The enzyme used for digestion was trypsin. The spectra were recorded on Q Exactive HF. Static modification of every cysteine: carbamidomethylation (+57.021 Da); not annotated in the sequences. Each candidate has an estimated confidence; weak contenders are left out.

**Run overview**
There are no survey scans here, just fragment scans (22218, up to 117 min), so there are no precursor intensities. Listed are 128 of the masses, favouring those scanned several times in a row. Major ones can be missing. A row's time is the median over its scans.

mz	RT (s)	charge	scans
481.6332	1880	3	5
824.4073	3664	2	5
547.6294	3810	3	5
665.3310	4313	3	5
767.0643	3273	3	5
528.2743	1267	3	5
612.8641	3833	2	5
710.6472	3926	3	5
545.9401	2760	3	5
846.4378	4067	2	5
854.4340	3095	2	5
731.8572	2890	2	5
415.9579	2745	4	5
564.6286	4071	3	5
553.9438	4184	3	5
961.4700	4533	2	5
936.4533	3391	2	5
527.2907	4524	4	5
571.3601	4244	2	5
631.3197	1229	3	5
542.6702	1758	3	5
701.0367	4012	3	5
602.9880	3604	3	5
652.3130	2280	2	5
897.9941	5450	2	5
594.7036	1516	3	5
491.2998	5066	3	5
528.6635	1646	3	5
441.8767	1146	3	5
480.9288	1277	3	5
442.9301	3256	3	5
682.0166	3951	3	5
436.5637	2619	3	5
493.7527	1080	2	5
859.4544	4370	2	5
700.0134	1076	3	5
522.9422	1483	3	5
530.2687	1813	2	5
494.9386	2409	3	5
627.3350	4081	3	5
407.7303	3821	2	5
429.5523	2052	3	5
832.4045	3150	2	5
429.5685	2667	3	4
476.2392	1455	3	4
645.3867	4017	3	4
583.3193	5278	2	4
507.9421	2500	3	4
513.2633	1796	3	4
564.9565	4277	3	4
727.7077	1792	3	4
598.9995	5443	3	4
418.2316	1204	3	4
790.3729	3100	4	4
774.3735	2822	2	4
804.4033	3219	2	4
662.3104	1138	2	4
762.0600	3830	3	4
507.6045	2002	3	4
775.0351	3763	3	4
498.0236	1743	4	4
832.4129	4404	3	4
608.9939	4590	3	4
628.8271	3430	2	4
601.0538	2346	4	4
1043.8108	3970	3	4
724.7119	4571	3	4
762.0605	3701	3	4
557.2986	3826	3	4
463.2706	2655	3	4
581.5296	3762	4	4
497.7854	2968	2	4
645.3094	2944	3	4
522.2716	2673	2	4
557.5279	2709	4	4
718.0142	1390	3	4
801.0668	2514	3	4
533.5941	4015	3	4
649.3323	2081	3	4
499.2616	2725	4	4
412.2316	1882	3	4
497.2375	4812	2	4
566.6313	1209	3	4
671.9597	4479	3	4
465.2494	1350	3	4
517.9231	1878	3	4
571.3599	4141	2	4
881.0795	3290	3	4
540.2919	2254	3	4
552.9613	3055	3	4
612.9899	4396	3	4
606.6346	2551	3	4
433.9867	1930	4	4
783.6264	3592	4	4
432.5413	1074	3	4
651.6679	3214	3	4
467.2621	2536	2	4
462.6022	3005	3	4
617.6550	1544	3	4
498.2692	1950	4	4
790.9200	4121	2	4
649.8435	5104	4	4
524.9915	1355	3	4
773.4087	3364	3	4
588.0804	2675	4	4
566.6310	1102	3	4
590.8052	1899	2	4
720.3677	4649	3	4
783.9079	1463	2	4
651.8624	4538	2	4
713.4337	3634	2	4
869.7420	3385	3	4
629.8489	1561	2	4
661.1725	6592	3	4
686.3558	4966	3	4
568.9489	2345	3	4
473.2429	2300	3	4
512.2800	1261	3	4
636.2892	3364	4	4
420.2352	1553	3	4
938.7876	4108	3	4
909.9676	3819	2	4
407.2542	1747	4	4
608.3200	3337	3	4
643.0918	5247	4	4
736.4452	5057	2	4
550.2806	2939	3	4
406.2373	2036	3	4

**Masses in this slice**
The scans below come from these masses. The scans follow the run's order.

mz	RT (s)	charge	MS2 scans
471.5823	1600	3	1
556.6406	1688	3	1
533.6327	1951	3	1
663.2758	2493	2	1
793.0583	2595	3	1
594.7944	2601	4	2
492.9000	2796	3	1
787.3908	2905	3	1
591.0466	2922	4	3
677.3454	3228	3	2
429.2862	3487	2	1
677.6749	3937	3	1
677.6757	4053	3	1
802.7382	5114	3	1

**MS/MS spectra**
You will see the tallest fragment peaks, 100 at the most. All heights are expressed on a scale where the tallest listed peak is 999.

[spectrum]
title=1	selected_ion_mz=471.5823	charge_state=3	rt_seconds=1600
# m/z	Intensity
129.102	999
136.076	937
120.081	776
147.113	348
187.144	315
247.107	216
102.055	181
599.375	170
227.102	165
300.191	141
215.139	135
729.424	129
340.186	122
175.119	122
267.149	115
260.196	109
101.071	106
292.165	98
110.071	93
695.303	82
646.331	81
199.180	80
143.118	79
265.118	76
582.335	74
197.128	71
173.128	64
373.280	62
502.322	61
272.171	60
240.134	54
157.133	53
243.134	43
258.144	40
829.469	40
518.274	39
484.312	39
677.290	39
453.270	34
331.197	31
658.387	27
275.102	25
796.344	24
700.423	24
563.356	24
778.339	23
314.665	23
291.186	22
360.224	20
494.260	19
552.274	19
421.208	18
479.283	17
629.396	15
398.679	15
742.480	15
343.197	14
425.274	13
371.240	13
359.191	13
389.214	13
Annotated peaks:
- y1 +K, 147.113
- y2 +L, 260.196
- y3 +I, 373.280
- y3^2, 187.144
- y4 +E, 502.322
- y5 +P, 599.375
- y5^2, 300.191
- y6 +T, 700.423
- y7 +E, 829.469
- y8^2 +K, 479.283
- y1-H2O, 129.102
- y4-H2O, 484.312
- y5-H2O^2, 291.186
- b2-H2O, 275.102
- b5-H2O, 695.303
- b6-H2O, 796.344
- b6-H2O^2, 398.679
- a1, 102.055
- a2, 265.118
- PEI internal, 340.186
- KET internal, 359.191
- YKE internal, 421.208
- PEIL internal, 453.270
- Imm-Y, 136.076
Possible sequences:
1. EYYKETPEILK	high, 99%

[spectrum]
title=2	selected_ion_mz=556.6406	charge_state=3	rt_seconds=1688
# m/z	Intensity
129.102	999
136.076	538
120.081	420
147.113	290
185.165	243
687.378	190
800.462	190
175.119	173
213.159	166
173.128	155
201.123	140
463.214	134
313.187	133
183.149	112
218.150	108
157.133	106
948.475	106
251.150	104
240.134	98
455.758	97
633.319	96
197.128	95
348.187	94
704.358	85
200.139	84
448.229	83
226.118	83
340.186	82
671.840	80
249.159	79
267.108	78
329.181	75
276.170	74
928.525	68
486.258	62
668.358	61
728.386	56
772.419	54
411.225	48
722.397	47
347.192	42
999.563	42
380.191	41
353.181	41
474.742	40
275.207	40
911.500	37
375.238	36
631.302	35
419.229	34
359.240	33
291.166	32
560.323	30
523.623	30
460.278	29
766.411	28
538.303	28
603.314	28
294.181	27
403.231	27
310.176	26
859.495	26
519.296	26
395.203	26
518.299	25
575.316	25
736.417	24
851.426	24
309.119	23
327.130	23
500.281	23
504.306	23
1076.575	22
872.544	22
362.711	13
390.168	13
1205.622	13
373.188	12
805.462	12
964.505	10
Annotated peaks:
- y1 +K, 147.113
- y3 +SG, 291.166
- y4 +G, 348.187
- y5 +N[+0.9840], 463.214
- y7 +GI, 633.319
- y8 +A, 704.358
- y9 +F, 851.426
- y10 +P, 948.475
- y10^2, 474.742
- y11 +K, 1076.575
- y12 +E, 1205.622
- y12^2, 603.314
- y13^2 +H, 671.840
- y13^3, 448.229
- y14^2 +L, 728.386
- b2 +VL, 213.159
- b9^2, 518.299
- y1-H2O, 129.102
- b7-NH3, 800.462
- b10-NH3^2, 538.303
- a2, 185.165
- PFAG internal, 373.188
- LHE internal, 380.191
- HEK internal, 395.203
- Imm-F, 120.081
Possible sequences:
1. VLLHEKPFAGIN[+0.9840]GSGK	high, 99%

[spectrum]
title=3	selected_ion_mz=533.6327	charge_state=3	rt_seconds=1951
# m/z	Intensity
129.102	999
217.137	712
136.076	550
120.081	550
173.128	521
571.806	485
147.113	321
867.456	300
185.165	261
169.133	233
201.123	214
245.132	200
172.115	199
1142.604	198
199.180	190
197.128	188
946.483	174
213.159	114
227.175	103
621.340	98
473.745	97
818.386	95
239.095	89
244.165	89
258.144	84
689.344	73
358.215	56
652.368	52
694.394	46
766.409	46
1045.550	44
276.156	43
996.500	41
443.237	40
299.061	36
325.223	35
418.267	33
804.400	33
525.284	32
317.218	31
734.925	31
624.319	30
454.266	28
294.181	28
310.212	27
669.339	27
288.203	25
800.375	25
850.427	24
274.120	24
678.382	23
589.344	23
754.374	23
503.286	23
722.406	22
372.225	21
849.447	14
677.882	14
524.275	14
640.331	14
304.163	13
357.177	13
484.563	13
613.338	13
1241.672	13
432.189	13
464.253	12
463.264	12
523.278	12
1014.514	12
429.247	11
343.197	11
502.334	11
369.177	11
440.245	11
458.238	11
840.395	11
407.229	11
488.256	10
Annotated peaks:
- y1 +K, 147.113
- y2 +E, 276.156
- y4 +NI, 503.286
- y6 +GE, 689.344
- y7 +E, 818.386
- y8 +K, 946.483
- y8^2, 473.745
- y9 +V, 1045.550
- y9^2, 523.278
- y10 +P, 1142.604
- y10^2, 571.806
- y11 +V, 1241.672
- y11^2, 621.340
- y12^2 +I, 677.882
- b2 +MI, 245.132
- b3 +I, 358.215
- y1-H2O, 129.102
- y2-H2O, 258.144
- y7-H2O, 800.375
- a2, 217.137
- IVP internal, 310.212
- PVK internal, 325.223
- ENI internal, 357.177
- PVKE internal, 454.266
- PVKEGE internal, 640.331
Possible sequences:
1. MIIVPVKEGENIEK	high, 99%

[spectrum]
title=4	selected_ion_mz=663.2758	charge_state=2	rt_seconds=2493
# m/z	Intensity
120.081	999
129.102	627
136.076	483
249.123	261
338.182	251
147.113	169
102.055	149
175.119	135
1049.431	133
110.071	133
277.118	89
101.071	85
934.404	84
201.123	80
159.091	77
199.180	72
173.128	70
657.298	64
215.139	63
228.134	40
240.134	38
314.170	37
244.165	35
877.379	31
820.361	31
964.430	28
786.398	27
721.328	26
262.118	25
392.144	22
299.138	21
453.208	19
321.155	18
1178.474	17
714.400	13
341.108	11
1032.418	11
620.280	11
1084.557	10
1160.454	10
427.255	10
Annotated peaks:
- y1 +R, 175.119
- y2 +Y, 338.182
- y3 +D, 453.208
- y5 +GF, 657.298
- y6 +Y, 820.361
- y7 +G, 877.379
- y8 +G, 934.404
- y9 +D, 1049.431
- y10 +E, 1178.474
- b2 +FE, 277.118
- b3 +D, 392.144
- y2-NH3, 321.155
- y10-H2O, 1160.454
- a2, 249.123
- Imm-E, 102.055
- Imm-F, 120.081
- Imm-Y, 136.076
Possible sequences:
1. FEDGGYGFDYR	high, 99%

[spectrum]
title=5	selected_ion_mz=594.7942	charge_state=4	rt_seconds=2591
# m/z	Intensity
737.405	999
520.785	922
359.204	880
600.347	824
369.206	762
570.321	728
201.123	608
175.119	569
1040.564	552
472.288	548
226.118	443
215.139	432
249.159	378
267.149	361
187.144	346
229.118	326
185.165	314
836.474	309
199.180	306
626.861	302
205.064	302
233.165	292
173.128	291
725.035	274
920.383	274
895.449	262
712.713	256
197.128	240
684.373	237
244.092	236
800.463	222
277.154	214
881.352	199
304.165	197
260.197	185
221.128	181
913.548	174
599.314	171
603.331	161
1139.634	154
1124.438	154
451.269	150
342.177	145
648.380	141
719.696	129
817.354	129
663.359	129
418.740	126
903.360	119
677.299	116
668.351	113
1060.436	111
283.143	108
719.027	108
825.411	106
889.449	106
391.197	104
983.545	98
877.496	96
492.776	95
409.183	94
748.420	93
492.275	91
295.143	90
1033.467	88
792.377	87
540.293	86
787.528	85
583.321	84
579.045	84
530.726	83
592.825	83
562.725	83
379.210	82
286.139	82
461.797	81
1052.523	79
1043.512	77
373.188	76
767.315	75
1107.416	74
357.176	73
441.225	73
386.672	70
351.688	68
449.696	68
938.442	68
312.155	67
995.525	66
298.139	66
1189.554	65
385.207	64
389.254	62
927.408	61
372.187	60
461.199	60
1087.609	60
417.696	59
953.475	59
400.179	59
Annotated peaks:
- y1 +R, 175.119
- y3 +PS, 359.204
- y4 +I, 472.288
- y5 +Q, 600.347
- y6 +H, 737.405
- y6^2, 369.206
- y7 +V, 836.474
- y7^2, 418.740
- y8 +F, 983.545
- y8^2, 492.275
- y9 +G, 1040.564
- y9^2, 520.785
- y10 +V, 1139.634
- y10^2, 570.321
- y11^2 +L, 626.861
- y12^2 +D, 684.373
- b2 +GM[+15.9949], 205.064
- b7, 767.315
- b8 +N, 881.352
- b10 +QD, 1124.438
- b10^2, 562.725
- y3-NH3, 342.177
- y5-NH3, 583.321
- b8-CH4SO, 817.354
- b10-NH3, 1107.416
- DL-CO internal, 201.123
- DL internal, 229.118
- QD internal, 244.092
- VGF internal, 304.165
- QDL internal, 357.176
- HQI internal, 379.210
- DLVG internal, 385.207
- GFVH internal, 441.225
- y8^2+i, 492.776
Possible sequences:
1. GM[+15.9949]GFRDSNQDLVGFVHQIPSR	high, 99%

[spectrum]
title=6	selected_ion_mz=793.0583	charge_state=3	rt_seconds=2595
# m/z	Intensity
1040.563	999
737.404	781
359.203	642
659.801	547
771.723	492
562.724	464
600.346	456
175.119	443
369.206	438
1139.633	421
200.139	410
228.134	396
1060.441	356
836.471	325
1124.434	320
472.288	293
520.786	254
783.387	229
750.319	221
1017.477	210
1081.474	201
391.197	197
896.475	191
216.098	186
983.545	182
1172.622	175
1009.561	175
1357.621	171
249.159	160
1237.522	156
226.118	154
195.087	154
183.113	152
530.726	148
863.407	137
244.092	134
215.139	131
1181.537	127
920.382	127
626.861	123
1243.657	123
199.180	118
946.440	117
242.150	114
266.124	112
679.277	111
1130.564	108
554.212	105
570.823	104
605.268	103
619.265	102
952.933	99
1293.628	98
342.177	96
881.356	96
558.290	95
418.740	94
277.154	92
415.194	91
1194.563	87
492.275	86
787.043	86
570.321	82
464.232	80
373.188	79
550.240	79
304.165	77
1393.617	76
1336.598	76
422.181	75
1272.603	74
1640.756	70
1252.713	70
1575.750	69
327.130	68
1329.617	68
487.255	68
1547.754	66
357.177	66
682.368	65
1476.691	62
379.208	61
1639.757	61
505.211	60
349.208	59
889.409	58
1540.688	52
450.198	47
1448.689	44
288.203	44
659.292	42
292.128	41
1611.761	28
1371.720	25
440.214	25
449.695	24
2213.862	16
Annotated peaks:
- y1 +R, 175.119
- y3 +PS, 359.203
- y4 +I, 472.288
- y5 +Q, 600.346
- y6 +H, 737.404
- y6^2, 369.206
- y7 +V, 836.471
- y7^2, 418.740
- y8 +F, 983.545
- y8^2, 492.275
- y9 +G, 1040.563
- y9^2, 520.786
- y10 +V, 1139.633
- y10^2, 570.321
- y11 +L, 1252.713
- y11^2, 626.861
- b8, 881.356
- b9^2 +Q, 505.211
- b10 +D, 1124.434
- b10^2, 562.724
- b11 +L, 1237.522
- b11^2, 619.265
- b12 +V, 1336.598
- b13 +G, 1393.617
- b14 +F, 1540.688
- b15 +V, 1639.757
- b17^2 +HQ, 952.933
- y3-NH3, 342.177
- y4-NH3^2, 228.134
- b10-CH4SO, 1060.441
- b10-NH3^2, 554.212
- b12-CH4SO, 1272.603
- b12-H2O^2, 659.801
- b13-CH4SO, 1329.617
- b14-CH4SO, 1476.691
- b15-CH4SO, 1575.750
- a15, 1611.761
- precursor-NH3^3, 787.043
- QD-CO internal, 216.098
- QI internal, 242.150
- QD internal, 244.092
- HQ internal, 266.124
- VGF internal, 304.165
- QDL internal, 357.177
- HQI internal, 379.208
- y10^2+i, 570.823
- b15+i, 1640.756
Possible sequences:
1. GM[+15.9949]GFRDSNQDLVGFVHQIPSR isolated at M+1	high, 99%

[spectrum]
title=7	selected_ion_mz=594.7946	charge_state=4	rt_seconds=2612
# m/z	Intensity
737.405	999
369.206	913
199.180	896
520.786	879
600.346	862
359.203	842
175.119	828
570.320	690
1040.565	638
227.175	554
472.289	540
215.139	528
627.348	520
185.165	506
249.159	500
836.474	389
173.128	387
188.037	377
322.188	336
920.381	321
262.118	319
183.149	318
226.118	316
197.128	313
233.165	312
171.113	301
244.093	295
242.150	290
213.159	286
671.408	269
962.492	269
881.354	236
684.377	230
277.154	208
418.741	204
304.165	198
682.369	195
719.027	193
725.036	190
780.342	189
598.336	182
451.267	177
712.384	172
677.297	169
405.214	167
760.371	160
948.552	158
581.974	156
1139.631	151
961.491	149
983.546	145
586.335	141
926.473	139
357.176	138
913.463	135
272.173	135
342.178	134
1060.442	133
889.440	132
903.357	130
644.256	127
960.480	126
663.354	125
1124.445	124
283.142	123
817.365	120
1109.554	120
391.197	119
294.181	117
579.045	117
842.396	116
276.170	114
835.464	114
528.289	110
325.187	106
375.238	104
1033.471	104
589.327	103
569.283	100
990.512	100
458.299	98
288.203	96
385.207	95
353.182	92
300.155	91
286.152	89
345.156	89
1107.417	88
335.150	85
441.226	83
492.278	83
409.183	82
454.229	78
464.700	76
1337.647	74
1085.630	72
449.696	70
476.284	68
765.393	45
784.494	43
Same precursor as scan 5 and at about the same time. The peaks in common include scan 5's y7^2, y8, y8^2, y9, y9^2, y10, y10^2 and y12^2.
Annotated peaks:
- y1 +R, 175.119
- y3 +PS, 359.203
- y4 +I, 472.289
- y5 +Q, 600.346
- y6 +H, 737.405
- y6^2, 369.206
- y7 +V, 836.474
- y7^2, 418.741
- y8 +F, 983.546
- y8^2, 492.278
- y9 +G, 1040.565
- y9^2, 520.786
- y10 +V, 1139.631
- y10^2, 570.320
- y12^2 +DL, 684.377
- b8, 881.354
- b10 +QD, 1124.445
- y3-NH3, 342.178
- b4-CH4SO, 345.156
- b10-CH4SO, 1060.442
- b10-NH3, 1107.417
- VGF internal, 304.165
- QDL internal, 357.176
- DLVG internal, 385.207
- GFVH internal, 441.226
Possible sequences:
1. GM[+15.9949]GFRDSNQDLVGFVHQIPSR	high, 99%

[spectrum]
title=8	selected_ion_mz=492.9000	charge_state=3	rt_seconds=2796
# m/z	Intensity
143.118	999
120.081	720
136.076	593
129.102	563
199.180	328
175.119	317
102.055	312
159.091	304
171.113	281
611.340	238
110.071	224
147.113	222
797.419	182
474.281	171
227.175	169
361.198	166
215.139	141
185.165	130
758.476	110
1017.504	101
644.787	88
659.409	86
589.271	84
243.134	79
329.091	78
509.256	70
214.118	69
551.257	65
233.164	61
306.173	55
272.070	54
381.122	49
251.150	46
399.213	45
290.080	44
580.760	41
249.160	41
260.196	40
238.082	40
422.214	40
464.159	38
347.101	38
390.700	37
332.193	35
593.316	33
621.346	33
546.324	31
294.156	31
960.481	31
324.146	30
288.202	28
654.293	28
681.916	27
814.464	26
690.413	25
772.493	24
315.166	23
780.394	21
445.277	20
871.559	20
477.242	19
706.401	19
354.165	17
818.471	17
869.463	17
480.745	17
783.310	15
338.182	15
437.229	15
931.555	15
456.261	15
Annotated peaks:
- y1 +R, 175.119
- y2 +W, 361.198
- y3 +L, 474.281
- y4 +H, 611.340
- y4^2, 306.173
- y5 +W, 797.419
- y5^2, 399.213
- y6 +Y, 960.481
- y6^2, 480.745
- y7 +G, 1017.504
- y7^2, 509.256
- y8^2 +C, 589.271
- b2 +AV, 171.113
- y5-NH3, 780.394
- y5-NH3^2, 390.700
- y8-NH3^2, 580.760
- y9-H2O^2, 644.787
- a2, 143.118
- HL internal, 251.150
- EC-H2O internal, 272.070
- EC internal, 290.080
- WH internal, 324.146
- ECG-H2O internal, 329.091
- ECG internal, 347.101
- CGY internal, 381.122
- WHL internal, 437.229
- Imm-E, 102.055
- Imm-H, 110.071
- Imm-Y, 136.076
- Imm-W, 159.091
Possible sequences:
1. AVECGYWHLWR	high, 99%
Apparently also in the isolation window: HGVQELEIELQSQLSKK, 4+, precursor 492.27. Ions: y1 147.113, b3 294.156, b4 422.214, b5 551.257, y6 690.413, y7 818.471, y8 931.555

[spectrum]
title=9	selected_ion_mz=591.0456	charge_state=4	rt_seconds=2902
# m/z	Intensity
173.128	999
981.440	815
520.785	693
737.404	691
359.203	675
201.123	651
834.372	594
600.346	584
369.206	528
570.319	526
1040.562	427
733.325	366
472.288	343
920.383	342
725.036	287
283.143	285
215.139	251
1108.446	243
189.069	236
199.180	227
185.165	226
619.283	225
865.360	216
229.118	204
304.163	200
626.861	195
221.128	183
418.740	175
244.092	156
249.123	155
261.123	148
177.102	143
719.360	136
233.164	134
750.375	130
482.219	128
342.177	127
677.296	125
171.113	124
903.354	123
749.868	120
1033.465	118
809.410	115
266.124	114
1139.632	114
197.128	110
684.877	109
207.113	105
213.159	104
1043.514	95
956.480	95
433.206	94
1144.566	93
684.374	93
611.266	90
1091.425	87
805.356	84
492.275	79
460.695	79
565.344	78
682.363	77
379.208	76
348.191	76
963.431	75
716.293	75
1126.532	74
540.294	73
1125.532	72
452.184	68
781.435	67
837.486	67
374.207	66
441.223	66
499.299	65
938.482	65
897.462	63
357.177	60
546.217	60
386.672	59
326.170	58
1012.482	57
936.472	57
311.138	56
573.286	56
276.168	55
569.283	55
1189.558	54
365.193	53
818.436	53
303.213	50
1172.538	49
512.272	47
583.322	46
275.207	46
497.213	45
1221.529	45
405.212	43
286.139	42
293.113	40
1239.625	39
Annotated peaks:
- y3 +PSR, 359.203
- y4 +I, 472.288
- y5 +Q, 600.346
- y6 +H, 737.404
- y6^2, 369.206
- y7^2 +V, 418.740
- y8^2 +F, 492.275
- y9 +G, 1040.562
- y9^2, 520.785
- y10 +V, 1139.632
- y10^2, 570.319
- y11^2 +L, 626.861
- y12^2 +D, 684.374
- b2 +GM, 189.069
- b8, 865.360
- b9^2 +Q, 497.213
- b10 +D, 1108.446
- b11 +L, 1221.529
- b11^2, 611.266
- y3-NH3, 342.177
- y5-NH3, 583.322
- y9-NH3^2, 512.272
- b5-H2O^2, 266.124
- b10-NH3, 1091.425
- b10-NH3^2, 546.217
- VGF internal, 304.163
- QDL internal, 357.177
- VHQ internal, 365.193
- HQI internal, 379.208
- GFVH internal, 441.223
- y12^2+i, 684.877
Possible sequences:
1. GMGFRDSNQDLVGFVHQIPSR isolated at M+1	high, 99%

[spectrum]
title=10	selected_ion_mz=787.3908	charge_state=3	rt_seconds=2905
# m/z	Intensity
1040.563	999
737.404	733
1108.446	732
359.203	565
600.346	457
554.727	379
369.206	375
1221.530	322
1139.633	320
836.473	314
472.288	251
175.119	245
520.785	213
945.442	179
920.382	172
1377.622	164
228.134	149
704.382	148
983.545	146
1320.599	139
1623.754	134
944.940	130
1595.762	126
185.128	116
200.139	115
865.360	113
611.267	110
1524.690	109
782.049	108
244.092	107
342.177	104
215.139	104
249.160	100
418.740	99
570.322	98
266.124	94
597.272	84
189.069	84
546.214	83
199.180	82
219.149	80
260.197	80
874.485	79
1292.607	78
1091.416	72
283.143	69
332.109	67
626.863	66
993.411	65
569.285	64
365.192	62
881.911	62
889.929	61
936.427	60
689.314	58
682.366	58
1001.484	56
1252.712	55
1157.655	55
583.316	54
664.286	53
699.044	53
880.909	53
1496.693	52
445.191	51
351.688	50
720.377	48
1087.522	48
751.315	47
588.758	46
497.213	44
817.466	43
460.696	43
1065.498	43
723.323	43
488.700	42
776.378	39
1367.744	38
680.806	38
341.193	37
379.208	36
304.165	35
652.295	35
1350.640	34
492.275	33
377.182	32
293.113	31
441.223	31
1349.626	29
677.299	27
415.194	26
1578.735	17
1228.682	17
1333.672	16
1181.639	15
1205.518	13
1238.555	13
Compared with scan 5, the neutral mass is about 16.00 Da lighter. Shared peaks include that scan's y7^2, y8, y8^2, y9, y9^2, y10, y10^2 and y11^2. Shifted by that mass, divided by the ion's charge: that scan's b2 to 189.069, b7 to 751.315, b8 to 865.360, b10 to 1108.446, b10^2 to 554.727.
Annotated peaks:
- y1 +R, 175.119
- y3 +PS, 359.203
- y4 +I, 472.288
- y5 +Q, 600.346
- y6 +H, 737.404
- y6^2, 369.206
- y7 +V, 836.473
- y7^2, 418.740
- y8 +F, 983.545
- y8^2, 492.275
- y9 +G, 1040.563
- y9^2, 520.785
- y10 +V, 1139.633
- y10^2, 570.322
- y11 +L, 1252.712
- y11^2, 626.863
- y12 +D, 1367.744
- b2 +GM, 189.069
- b6, 664.286
- b7 +S, 751.315
- b8 +N, 865.360
- b9 +Q, 993.411
- b9^2, 497.213
- b10 +D, 1108.446
- b10^2, 554.727
- b11 +L, 1221.530
- b11^2, 611.267
- b12 +V, 1320.599
- b13 +G, 1377.622
- b13^2, 689.314
- b14 +F, 1524.690
- b15 +V, 1623.754
- b16^2 +H, 880.909
- b17^2 +Q, 944.940
- b18^2 +I, 1001.484
- y3-H2O, 341.193
- y3-NH3, 342.177
- y4-NH3^2, 228.134
- y5-NH3, 583.316
- y6-NH3, 720.377
- b9-NH3^2, 488.700
- b10-NH3, 1091.416
- b10-NH3^2, 546.214
- b12-NH3^2, 652.295
- b13-NH3^2, 680.806
- b17-NH3^2, 936.427
- a7, 723.323
- a12, 1292.607
- a13, 1349.626
- a14, 1496.693
- a15, 1595.762
- QD internal, 244.092
- HQ internal, 266.124
- VGF internal, 304.165
- VHQ internal, 365.192
- HQI internal, 379.208
- GFVH internal, 441.223
- b17^2+i, 945.442
- a13+i, 1350.640
Possible sequences:
1. GMGFRDSNQDLVGFVHQIPSR	high, 99%

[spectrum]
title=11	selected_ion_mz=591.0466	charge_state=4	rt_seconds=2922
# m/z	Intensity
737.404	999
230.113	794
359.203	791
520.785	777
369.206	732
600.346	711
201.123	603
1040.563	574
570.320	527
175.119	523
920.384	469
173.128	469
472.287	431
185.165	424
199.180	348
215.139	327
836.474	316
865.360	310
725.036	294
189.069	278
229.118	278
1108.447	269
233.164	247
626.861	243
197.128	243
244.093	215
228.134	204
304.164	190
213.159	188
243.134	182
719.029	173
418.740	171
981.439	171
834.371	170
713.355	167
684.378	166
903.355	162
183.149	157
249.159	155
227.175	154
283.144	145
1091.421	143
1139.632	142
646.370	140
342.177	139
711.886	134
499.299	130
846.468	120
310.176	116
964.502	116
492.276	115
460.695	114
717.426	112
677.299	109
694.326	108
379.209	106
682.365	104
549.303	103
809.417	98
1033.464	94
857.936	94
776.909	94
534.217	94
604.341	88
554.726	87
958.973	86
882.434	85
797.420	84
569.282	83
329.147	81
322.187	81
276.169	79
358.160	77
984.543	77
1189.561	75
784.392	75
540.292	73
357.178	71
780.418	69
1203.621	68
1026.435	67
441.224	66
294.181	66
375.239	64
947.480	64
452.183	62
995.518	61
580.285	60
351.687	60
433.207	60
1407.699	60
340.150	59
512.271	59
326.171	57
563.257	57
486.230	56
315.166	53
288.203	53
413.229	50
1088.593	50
Annotated peaks:
- y1 +R, 175.119
- y3 +PS, 359.203
- y4 +I, 472.287
- y5 +Q, 600.346
- y6 +H, 737.404
- y6^2, 369.206
- y7 +V, 836.474
- y7^2, 418.740
- y8^2 +F, 492.276
- y9 +G, 1040.563
- y9^2, 520.785
- y10 +V, 1139.632
- y10^2, 570.320
- y11^2 +L, 626.861
- y12^2 +D, 684.378
- b2 +GM, 189.069
- b8, 865.360
- b10 +QD, 1108.447
- b10^2, 554.726
- y3-NH3, 342.177
- y4-NH3^2, 228.134
- y9-NH3^2, 512.271
- b10-NH3, 1091.421
- LV-CO internal, 185.165
- DL-CO internal, 201.123
- LV internal, 213.159
- DL internal, 229.118
- QD internal, 244.093
- VGF internal, 304.164
- QDL internal, 357.178
- HQI internal, 379.209
- GFVH internal, 441.224
Possible sequences:
1. GMGFRDSNQDLVGFVHQIPSR isolated at M+1	high, 99%

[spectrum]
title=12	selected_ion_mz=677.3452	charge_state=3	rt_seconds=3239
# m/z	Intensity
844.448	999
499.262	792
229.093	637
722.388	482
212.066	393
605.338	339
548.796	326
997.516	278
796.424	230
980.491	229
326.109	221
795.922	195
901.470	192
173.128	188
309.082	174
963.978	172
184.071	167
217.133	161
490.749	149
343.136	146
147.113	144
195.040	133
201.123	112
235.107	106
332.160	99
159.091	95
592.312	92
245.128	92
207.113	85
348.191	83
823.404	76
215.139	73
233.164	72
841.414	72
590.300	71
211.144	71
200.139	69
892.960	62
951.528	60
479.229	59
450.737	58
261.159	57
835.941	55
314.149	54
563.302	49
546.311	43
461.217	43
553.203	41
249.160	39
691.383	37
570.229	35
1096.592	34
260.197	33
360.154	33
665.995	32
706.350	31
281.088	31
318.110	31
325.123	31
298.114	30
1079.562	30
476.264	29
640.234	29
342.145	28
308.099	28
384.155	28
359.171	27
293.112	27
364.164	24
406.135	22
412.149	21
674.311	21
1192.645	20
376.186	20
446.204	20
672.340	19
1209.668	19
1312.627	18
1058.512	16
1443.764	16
Annotated peaks:
- y4, 546.311
- y7^2 +PQE, 450.737
- y8 +P, 997.516
- y8^2, 499.262
- y9 +V, 1096.592
- y9^2, 548.796
- y10 +L, 1209.668
- y10^2, 605.338
- y12 +SF, 1443.764
- y12^2, 722.388
- y13^2 +F, 795.922
- y14^2 +P, 844.448
- y14^3, 563.302
- y15^2 +N, 901.470
- b2 +NN, 229.093
- b3 +N, 343.136
- y8-NH3, 980.491
- y8-NH3^2, 490.749
- y9-NH3, 1079.562
- y10-NH3, 1192.645
- y14-NH3^2, 835.941
- y15-NH3^2, 892.960
- b2-NH3, 212.066
- b3-H2O, 325.123
- b3-NH3, 326.109
- b5-NH3, 570.229
- FS-CO internal, 207.113
- PF-CO internal, 217.133
- FL-CO internal, 233.164
- FS internal, 235.107
- PF internal, 245.128
- FL internal, 261.159
- PFS-H2O internal, 314.149
- PFS internal, 332.160
- SFL internal, 348.191
- NPF internal, 359.171
- NPFS internal, 446.204
- PFSF internal, 479.229
- PFSFL internal, 592.312
- PFSFLV internal, 691.383
- y13^2+i, 796.424
Possible sequences:
1. NNNPFSFLVPPQESQRR	high, 99%

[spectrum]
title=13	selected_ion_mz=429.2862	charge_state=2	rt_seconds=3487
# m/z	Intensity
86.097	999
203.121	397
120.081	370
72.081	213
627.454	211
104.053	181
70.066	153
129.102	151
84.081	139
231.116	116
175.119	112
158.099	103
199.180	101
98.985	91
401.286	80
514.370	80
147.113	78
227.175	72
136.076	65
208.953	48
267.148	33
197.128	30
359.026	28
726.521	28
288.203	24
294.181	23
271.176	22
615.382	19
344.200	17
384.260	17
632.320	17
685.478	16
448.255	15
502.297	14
Annotated peaks:
- y1 +R, 175.119
- y2 +I, 288.203
- y3 +L, 401.286
- y4 +L, 514.370
- y5 +L, 627.454
- y6 +V, 726.521
- b2 +MV, 231.116
- b3 +L, 344.200
- y2-NH3, 271.176
- y3-NH3, 384.260
- a2, 203.121
- LL-CO internal, 199.180
- LL internal, 227.175
- Imm-V, 72.081
- Imm-L/I, 86.097
- Imm-M, 104.053
Possible sequences:
1. MVLLLIR	very low, 20%
2. MVIILIR	very low, 20%
3. MVILLIR	very low, 20%
4. MVLLLLR	very low, 20%
Leucine and isoleucine cannot be told apart here.

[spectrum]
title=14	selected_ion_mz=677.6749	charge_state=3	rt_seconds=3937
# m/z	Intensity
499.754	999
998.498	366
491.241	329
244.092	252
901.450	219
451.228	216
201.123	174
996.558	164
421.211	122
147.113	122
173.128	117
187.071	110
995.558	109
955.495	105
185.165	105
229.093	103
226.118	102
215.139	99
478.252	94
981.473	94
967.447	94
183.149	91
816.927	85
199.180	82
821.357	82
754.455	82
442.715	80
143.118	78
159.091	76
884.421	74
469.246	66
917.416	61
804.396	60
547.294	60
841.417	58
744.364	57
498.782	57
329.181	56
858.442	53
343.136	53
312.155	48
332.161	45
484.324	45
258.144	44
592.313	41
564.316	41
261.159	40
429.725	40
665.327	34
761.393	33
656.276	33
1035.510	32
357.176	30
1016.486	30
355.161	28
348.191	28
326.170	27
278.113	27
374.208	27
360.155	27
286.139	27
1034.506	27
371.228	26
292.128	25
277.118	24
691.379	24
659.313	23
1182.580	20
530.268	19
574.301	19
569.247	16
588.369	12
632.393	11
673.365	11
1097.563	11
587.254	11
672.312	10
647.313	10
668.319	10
Annotated peaks:
- y4, 547.294
- y6 +QE, 804.396
- y7 +P, 901.450
- y7^2, 451.228
- y8 +P, 998.498
- y8^2, 499.754
- y9 +V, 1097.563
- b2 +NN, 229.093
- b3 +N, 343.136
- b5 +PF, 587.254
- b7 +SF, 821.357
- y4-NH3, 530.268
- y5-NH3, 659.313
- y7-NH3, 884.421
- y7-NH3^2, 442.715
- y8-NH3, 981.473
- y8-NH3^2, 491.241
- b5-H2O, 569.247
- b6-H2O, 656.276
- b8-NH3, 917.416
- b9-NH3, 1016.486
- PQ internal, 226.118
- FL internal, 261.159
- PFS internal, 332.161
- SFL internal, 348.191
- PQE internal, 355.161
- PFSFL internal, 592.313
- PFSFLV internal, 691.379
Possible sequences:
1. NNNPFSFLVPPQESQR[+0.9840]R	low, 40%
2. NNNPFSFLVPPQESQRR[+0.9840]	low, 40%
3. NNNPFSFLVPPQESQ[+0.9840]RR	very low, 15%
The fragments leave the site open.

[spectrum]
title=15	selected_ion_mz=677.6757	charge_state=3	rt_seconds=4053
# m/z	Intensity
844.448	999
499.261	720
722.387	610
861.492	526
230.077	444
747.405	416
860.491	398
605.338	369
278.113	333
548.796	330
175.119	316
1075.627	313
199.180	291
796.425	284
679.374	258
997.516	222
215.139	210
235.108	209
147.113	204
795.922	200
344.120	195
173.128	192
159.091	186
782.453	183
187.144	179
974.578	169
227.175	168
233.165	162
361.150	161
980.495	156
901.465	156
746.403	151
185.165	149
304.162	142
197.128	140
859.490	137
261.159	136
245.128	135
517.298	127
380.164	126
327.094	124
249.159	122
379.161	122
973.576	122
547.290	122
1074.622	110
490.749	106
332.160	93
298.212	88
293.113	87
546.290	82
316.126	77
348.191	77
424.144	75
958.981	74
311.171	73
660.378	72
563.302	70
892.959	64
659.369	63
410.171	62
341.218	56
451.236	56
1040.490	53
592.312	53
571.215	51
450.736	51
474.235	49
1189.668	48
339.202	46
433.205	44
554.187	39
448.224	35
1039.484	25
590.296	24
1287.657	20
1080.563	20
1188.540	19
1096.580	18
Compared with scan 12, this peptide measures about 0.99 Da heavier. Shared peaks include scan 12's y9, y9^2, y10^2, y12^2, y13^2, y14^2, y14^3 and y15^2. Shifted by that mass: that scan's b2 to 230.077, b3 to 344.120.
Annotated peaks:
- y1 +R, 175.119
- y7^2, 450.736
- y8 +P, 997.516
- y8^2, 499.261
- y9 +V, 1096.580
- y9^2, 548.796
- y10^2 +L, 605.338
- y12^2 +SF, 722.387
- y13^2 +F, 795.922
- y14^2 +P, 844.448
- y14^3, 563.302
- y15^2 +N, 901.465
- y16^2 +N[+0.9840], 958.981
- b2 +NN[+0.9840], 230.077
- b3 +N, 344.120
- y8-NH3, 980.495
- y8-NH3^2, 490.749
- y15-NH3^2, 892.959
- b3-NH3, 327.094
- b4-NH3, 424.144
- b5-NH3, 571.215
- a3, 316.126
- PFS internal, 332.160
- SFL internal, 348.191
- PFSFL internal, 592.312
- y7^2+i, 451.236
- y13^2+i, 796.425
Possible sequences:
1. NN[+0.9840]NPFSFLVPPQESQRR	fairly high, 90%
2. N[+0.9840]NNPFSFLVPPQESQRR	very low, 5%
The fragments leave the site open.

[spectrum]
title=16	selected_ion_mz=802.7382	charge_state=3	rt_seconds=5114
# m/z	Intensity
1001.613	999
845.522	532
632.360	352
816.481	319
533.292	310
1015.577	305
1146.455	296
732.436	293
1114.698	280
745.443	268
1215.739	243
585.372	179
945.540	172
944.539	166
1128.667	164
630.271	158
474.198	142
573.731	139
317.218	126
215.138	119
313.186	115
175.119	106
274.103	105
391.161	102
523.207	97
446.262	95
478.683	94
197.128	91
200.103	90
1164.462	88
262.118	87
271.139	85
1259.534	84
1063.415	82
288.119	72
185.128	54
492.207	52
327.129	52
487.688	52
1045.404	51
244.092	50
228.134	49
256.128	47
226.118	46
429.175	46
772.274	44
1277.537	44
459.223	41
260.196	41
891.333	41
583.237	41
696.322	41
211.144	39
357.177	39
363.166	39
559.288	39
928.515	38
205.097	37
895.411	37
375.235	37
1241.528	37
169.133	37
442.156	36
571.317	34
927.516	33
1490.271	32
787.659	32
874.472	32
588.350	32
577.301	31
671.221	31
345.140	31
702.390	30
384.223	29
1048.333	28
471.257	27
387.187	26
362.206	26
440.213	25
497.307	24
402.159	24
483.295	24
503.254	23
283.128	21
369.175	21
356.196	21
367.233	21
Annotated peaks:
- y2 +LK, 260.196
- y3 +G, 317.218
- y4 +E, 446.262
- y5 +S, 533.292
- y6 +V, 632.360
- y7 +I, 745.443
- y8 +A, 816.481
- y9 +Q, 944.539
- y10 +A, 1015.577
- y11 +L, 1128.667
- b3 +TGD, 274.103
- b10, 891.333
- b12 +TA, 1063.415
- b13 +T, 1164.462
- b14 +I, 1277.537
- y9-NH3, 927.516
- b5-H2O, 442.156
- b8-H2O, 671.221
- b9-H2O, 772.274
- b12-H2O, 1045.404
- b13-H2O, 1146.455
- b14-H2O, 1259.534
- DAG internal, 244.092
- AQA internal, 271.139
- LAQ internal, 313.186
- LAQA internal, 384.223
- SEGL internal, 387.187
- y9-NH3+i, 928.515
- y9+i, 945.540
Possible sequences:
1. TGDDAGDGTTTATILAQAIVSEGLK isolated at M+1	high, 98%

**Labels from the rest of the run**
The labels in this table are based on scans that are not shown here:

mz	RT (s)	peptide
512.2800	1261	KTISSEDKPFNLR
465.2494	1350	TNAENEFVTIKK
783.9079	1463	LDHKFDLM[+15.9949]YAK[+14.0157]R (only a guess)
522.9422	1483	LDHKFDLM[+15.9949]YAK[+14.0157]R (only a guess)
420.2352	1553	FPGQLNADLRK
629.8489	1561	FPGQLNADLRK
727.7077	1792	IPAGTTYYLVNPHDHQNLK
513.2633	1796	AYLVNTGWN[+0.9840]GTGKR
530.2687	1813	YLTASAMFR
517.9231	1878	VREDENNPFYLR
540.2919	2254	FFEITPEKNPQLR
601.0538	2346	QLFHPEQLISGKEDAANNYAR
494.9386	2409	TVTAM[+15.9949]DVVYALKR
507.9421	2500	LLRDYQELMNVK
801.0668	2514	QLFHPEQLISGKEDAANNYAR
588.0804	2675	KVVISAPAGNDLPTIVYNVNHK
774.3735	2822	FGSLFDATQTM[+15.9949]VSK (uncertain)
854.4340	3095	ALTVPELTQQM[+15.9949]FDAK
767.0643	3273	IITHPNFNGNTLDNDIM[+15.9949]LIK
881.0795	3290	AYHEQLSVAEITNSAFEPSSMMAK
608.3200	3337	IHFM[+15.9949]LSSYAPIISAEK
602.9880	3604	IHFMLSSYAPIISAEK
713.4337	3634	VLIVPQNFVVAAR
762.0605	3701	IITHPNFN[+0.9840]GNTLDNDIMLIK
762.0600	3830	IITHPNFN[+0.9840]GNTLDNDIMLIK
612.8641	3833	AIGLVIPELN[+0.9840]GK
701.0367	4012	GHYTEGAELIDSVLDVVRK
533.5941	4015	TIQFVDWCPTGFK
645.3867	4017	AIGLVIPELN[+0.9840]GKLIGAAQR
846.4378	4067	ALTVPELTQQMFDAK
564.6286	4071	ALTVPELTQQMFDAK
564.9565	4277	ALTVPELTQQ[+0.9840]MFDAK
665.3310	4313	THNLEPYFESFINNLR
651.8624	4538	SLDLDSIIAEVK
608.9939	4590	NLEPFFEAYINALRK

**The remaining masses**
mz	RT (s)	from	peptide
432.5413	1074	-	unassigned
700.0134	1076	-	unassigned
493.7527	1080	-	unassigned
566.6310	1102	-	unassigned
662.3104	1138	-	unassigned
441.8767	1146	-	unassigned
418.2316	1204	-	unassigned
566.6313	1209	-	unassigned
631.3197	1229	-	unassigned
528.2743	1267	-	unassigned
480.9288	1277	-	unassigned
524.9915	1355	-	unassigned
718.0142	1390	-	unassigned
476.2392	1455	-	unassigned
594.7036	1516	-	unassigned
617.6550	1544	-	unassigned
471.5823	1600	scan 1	EYYKETPEILK
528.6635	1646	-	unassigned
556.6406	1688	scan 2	VLLHEKPFAGIN[+0.9840]GSGK
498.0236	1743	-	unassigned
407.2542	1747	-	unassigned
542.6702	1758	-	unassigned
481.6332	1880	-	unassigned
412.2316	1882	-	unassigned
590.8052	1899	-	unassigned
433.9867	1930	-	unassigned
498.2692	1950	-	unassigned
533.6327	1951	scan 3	MIIVPVKEGENIEK
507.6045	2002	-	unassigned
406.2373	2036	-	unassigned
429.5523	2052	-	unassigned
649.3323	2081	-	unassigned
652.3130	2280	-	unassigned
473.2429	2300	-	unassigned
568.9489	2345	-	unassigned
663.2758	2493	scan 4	FEDGGYGFDYR
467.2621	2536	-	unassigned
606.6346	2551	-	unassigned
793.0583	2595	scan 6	GM[+15.9949]GFRDSNQDLVGFVHQIPSR isolated at M+1
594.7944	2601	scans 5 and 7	GM[+15.9949]GFRDSNQDLVGFVHQIPSR
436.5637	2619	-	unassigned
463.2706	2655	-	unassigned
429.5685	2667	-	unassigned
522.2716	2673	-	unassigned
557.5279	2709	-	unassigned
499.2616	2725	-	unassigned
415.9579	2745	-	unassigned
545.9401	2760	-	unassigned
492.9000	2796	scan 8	AVECGYWHLWR
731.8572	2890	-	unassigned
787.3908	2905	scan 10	GMGFRDSNQDLVGFVHQIPSR
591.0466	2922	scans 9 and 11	GMGFRDSNQDLVGFVHQIPSR isolated at M+1
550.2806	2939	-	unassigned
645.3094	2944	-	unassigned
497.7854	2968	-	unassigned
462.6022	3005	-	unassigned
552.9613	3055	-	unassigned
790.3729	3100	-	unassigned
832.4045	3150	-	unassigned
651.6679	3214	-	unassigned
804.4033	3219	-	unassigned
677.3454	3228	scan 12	NNNPFSFLVPPQESQRR
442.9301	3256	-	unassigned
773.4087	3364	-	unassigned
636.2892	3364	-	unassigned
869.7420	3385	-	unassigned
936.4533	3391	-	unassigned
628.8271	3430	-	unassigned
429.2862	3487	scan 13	MVLLLIR (only a guess)
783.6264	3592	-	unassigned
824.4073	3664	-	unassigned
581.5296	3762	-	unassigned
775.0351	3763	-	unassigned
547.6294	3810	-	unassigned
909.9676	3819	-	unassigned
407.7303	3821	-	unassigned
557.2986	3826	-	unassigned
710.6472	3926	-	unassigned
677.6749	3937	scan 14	NNNPFSFLVPPQESQR[+0.9840]R (site uncertain)
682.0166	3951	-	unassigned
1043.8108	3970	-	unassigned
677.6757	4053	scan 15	NN[+0.9840]NPFSFLVPPQESQRR (site uncertain)
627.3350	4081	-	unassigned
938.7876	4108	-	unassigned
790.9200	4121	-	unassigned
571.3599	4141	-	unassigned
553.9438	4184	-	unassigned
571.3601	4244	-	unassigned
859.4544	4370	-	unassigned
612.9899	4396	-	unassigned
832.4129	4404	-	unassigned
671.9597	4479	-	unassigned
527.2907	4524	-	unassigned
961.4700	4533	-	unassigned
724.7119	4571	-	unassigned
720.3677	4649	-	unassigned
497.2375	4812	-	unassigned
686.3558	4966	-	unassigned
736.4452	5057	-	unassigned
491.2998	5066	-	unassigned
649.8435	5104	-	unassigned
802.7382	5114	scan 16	TGDDAGDGTTTATILAQAIVSEGLK isolated at M+1
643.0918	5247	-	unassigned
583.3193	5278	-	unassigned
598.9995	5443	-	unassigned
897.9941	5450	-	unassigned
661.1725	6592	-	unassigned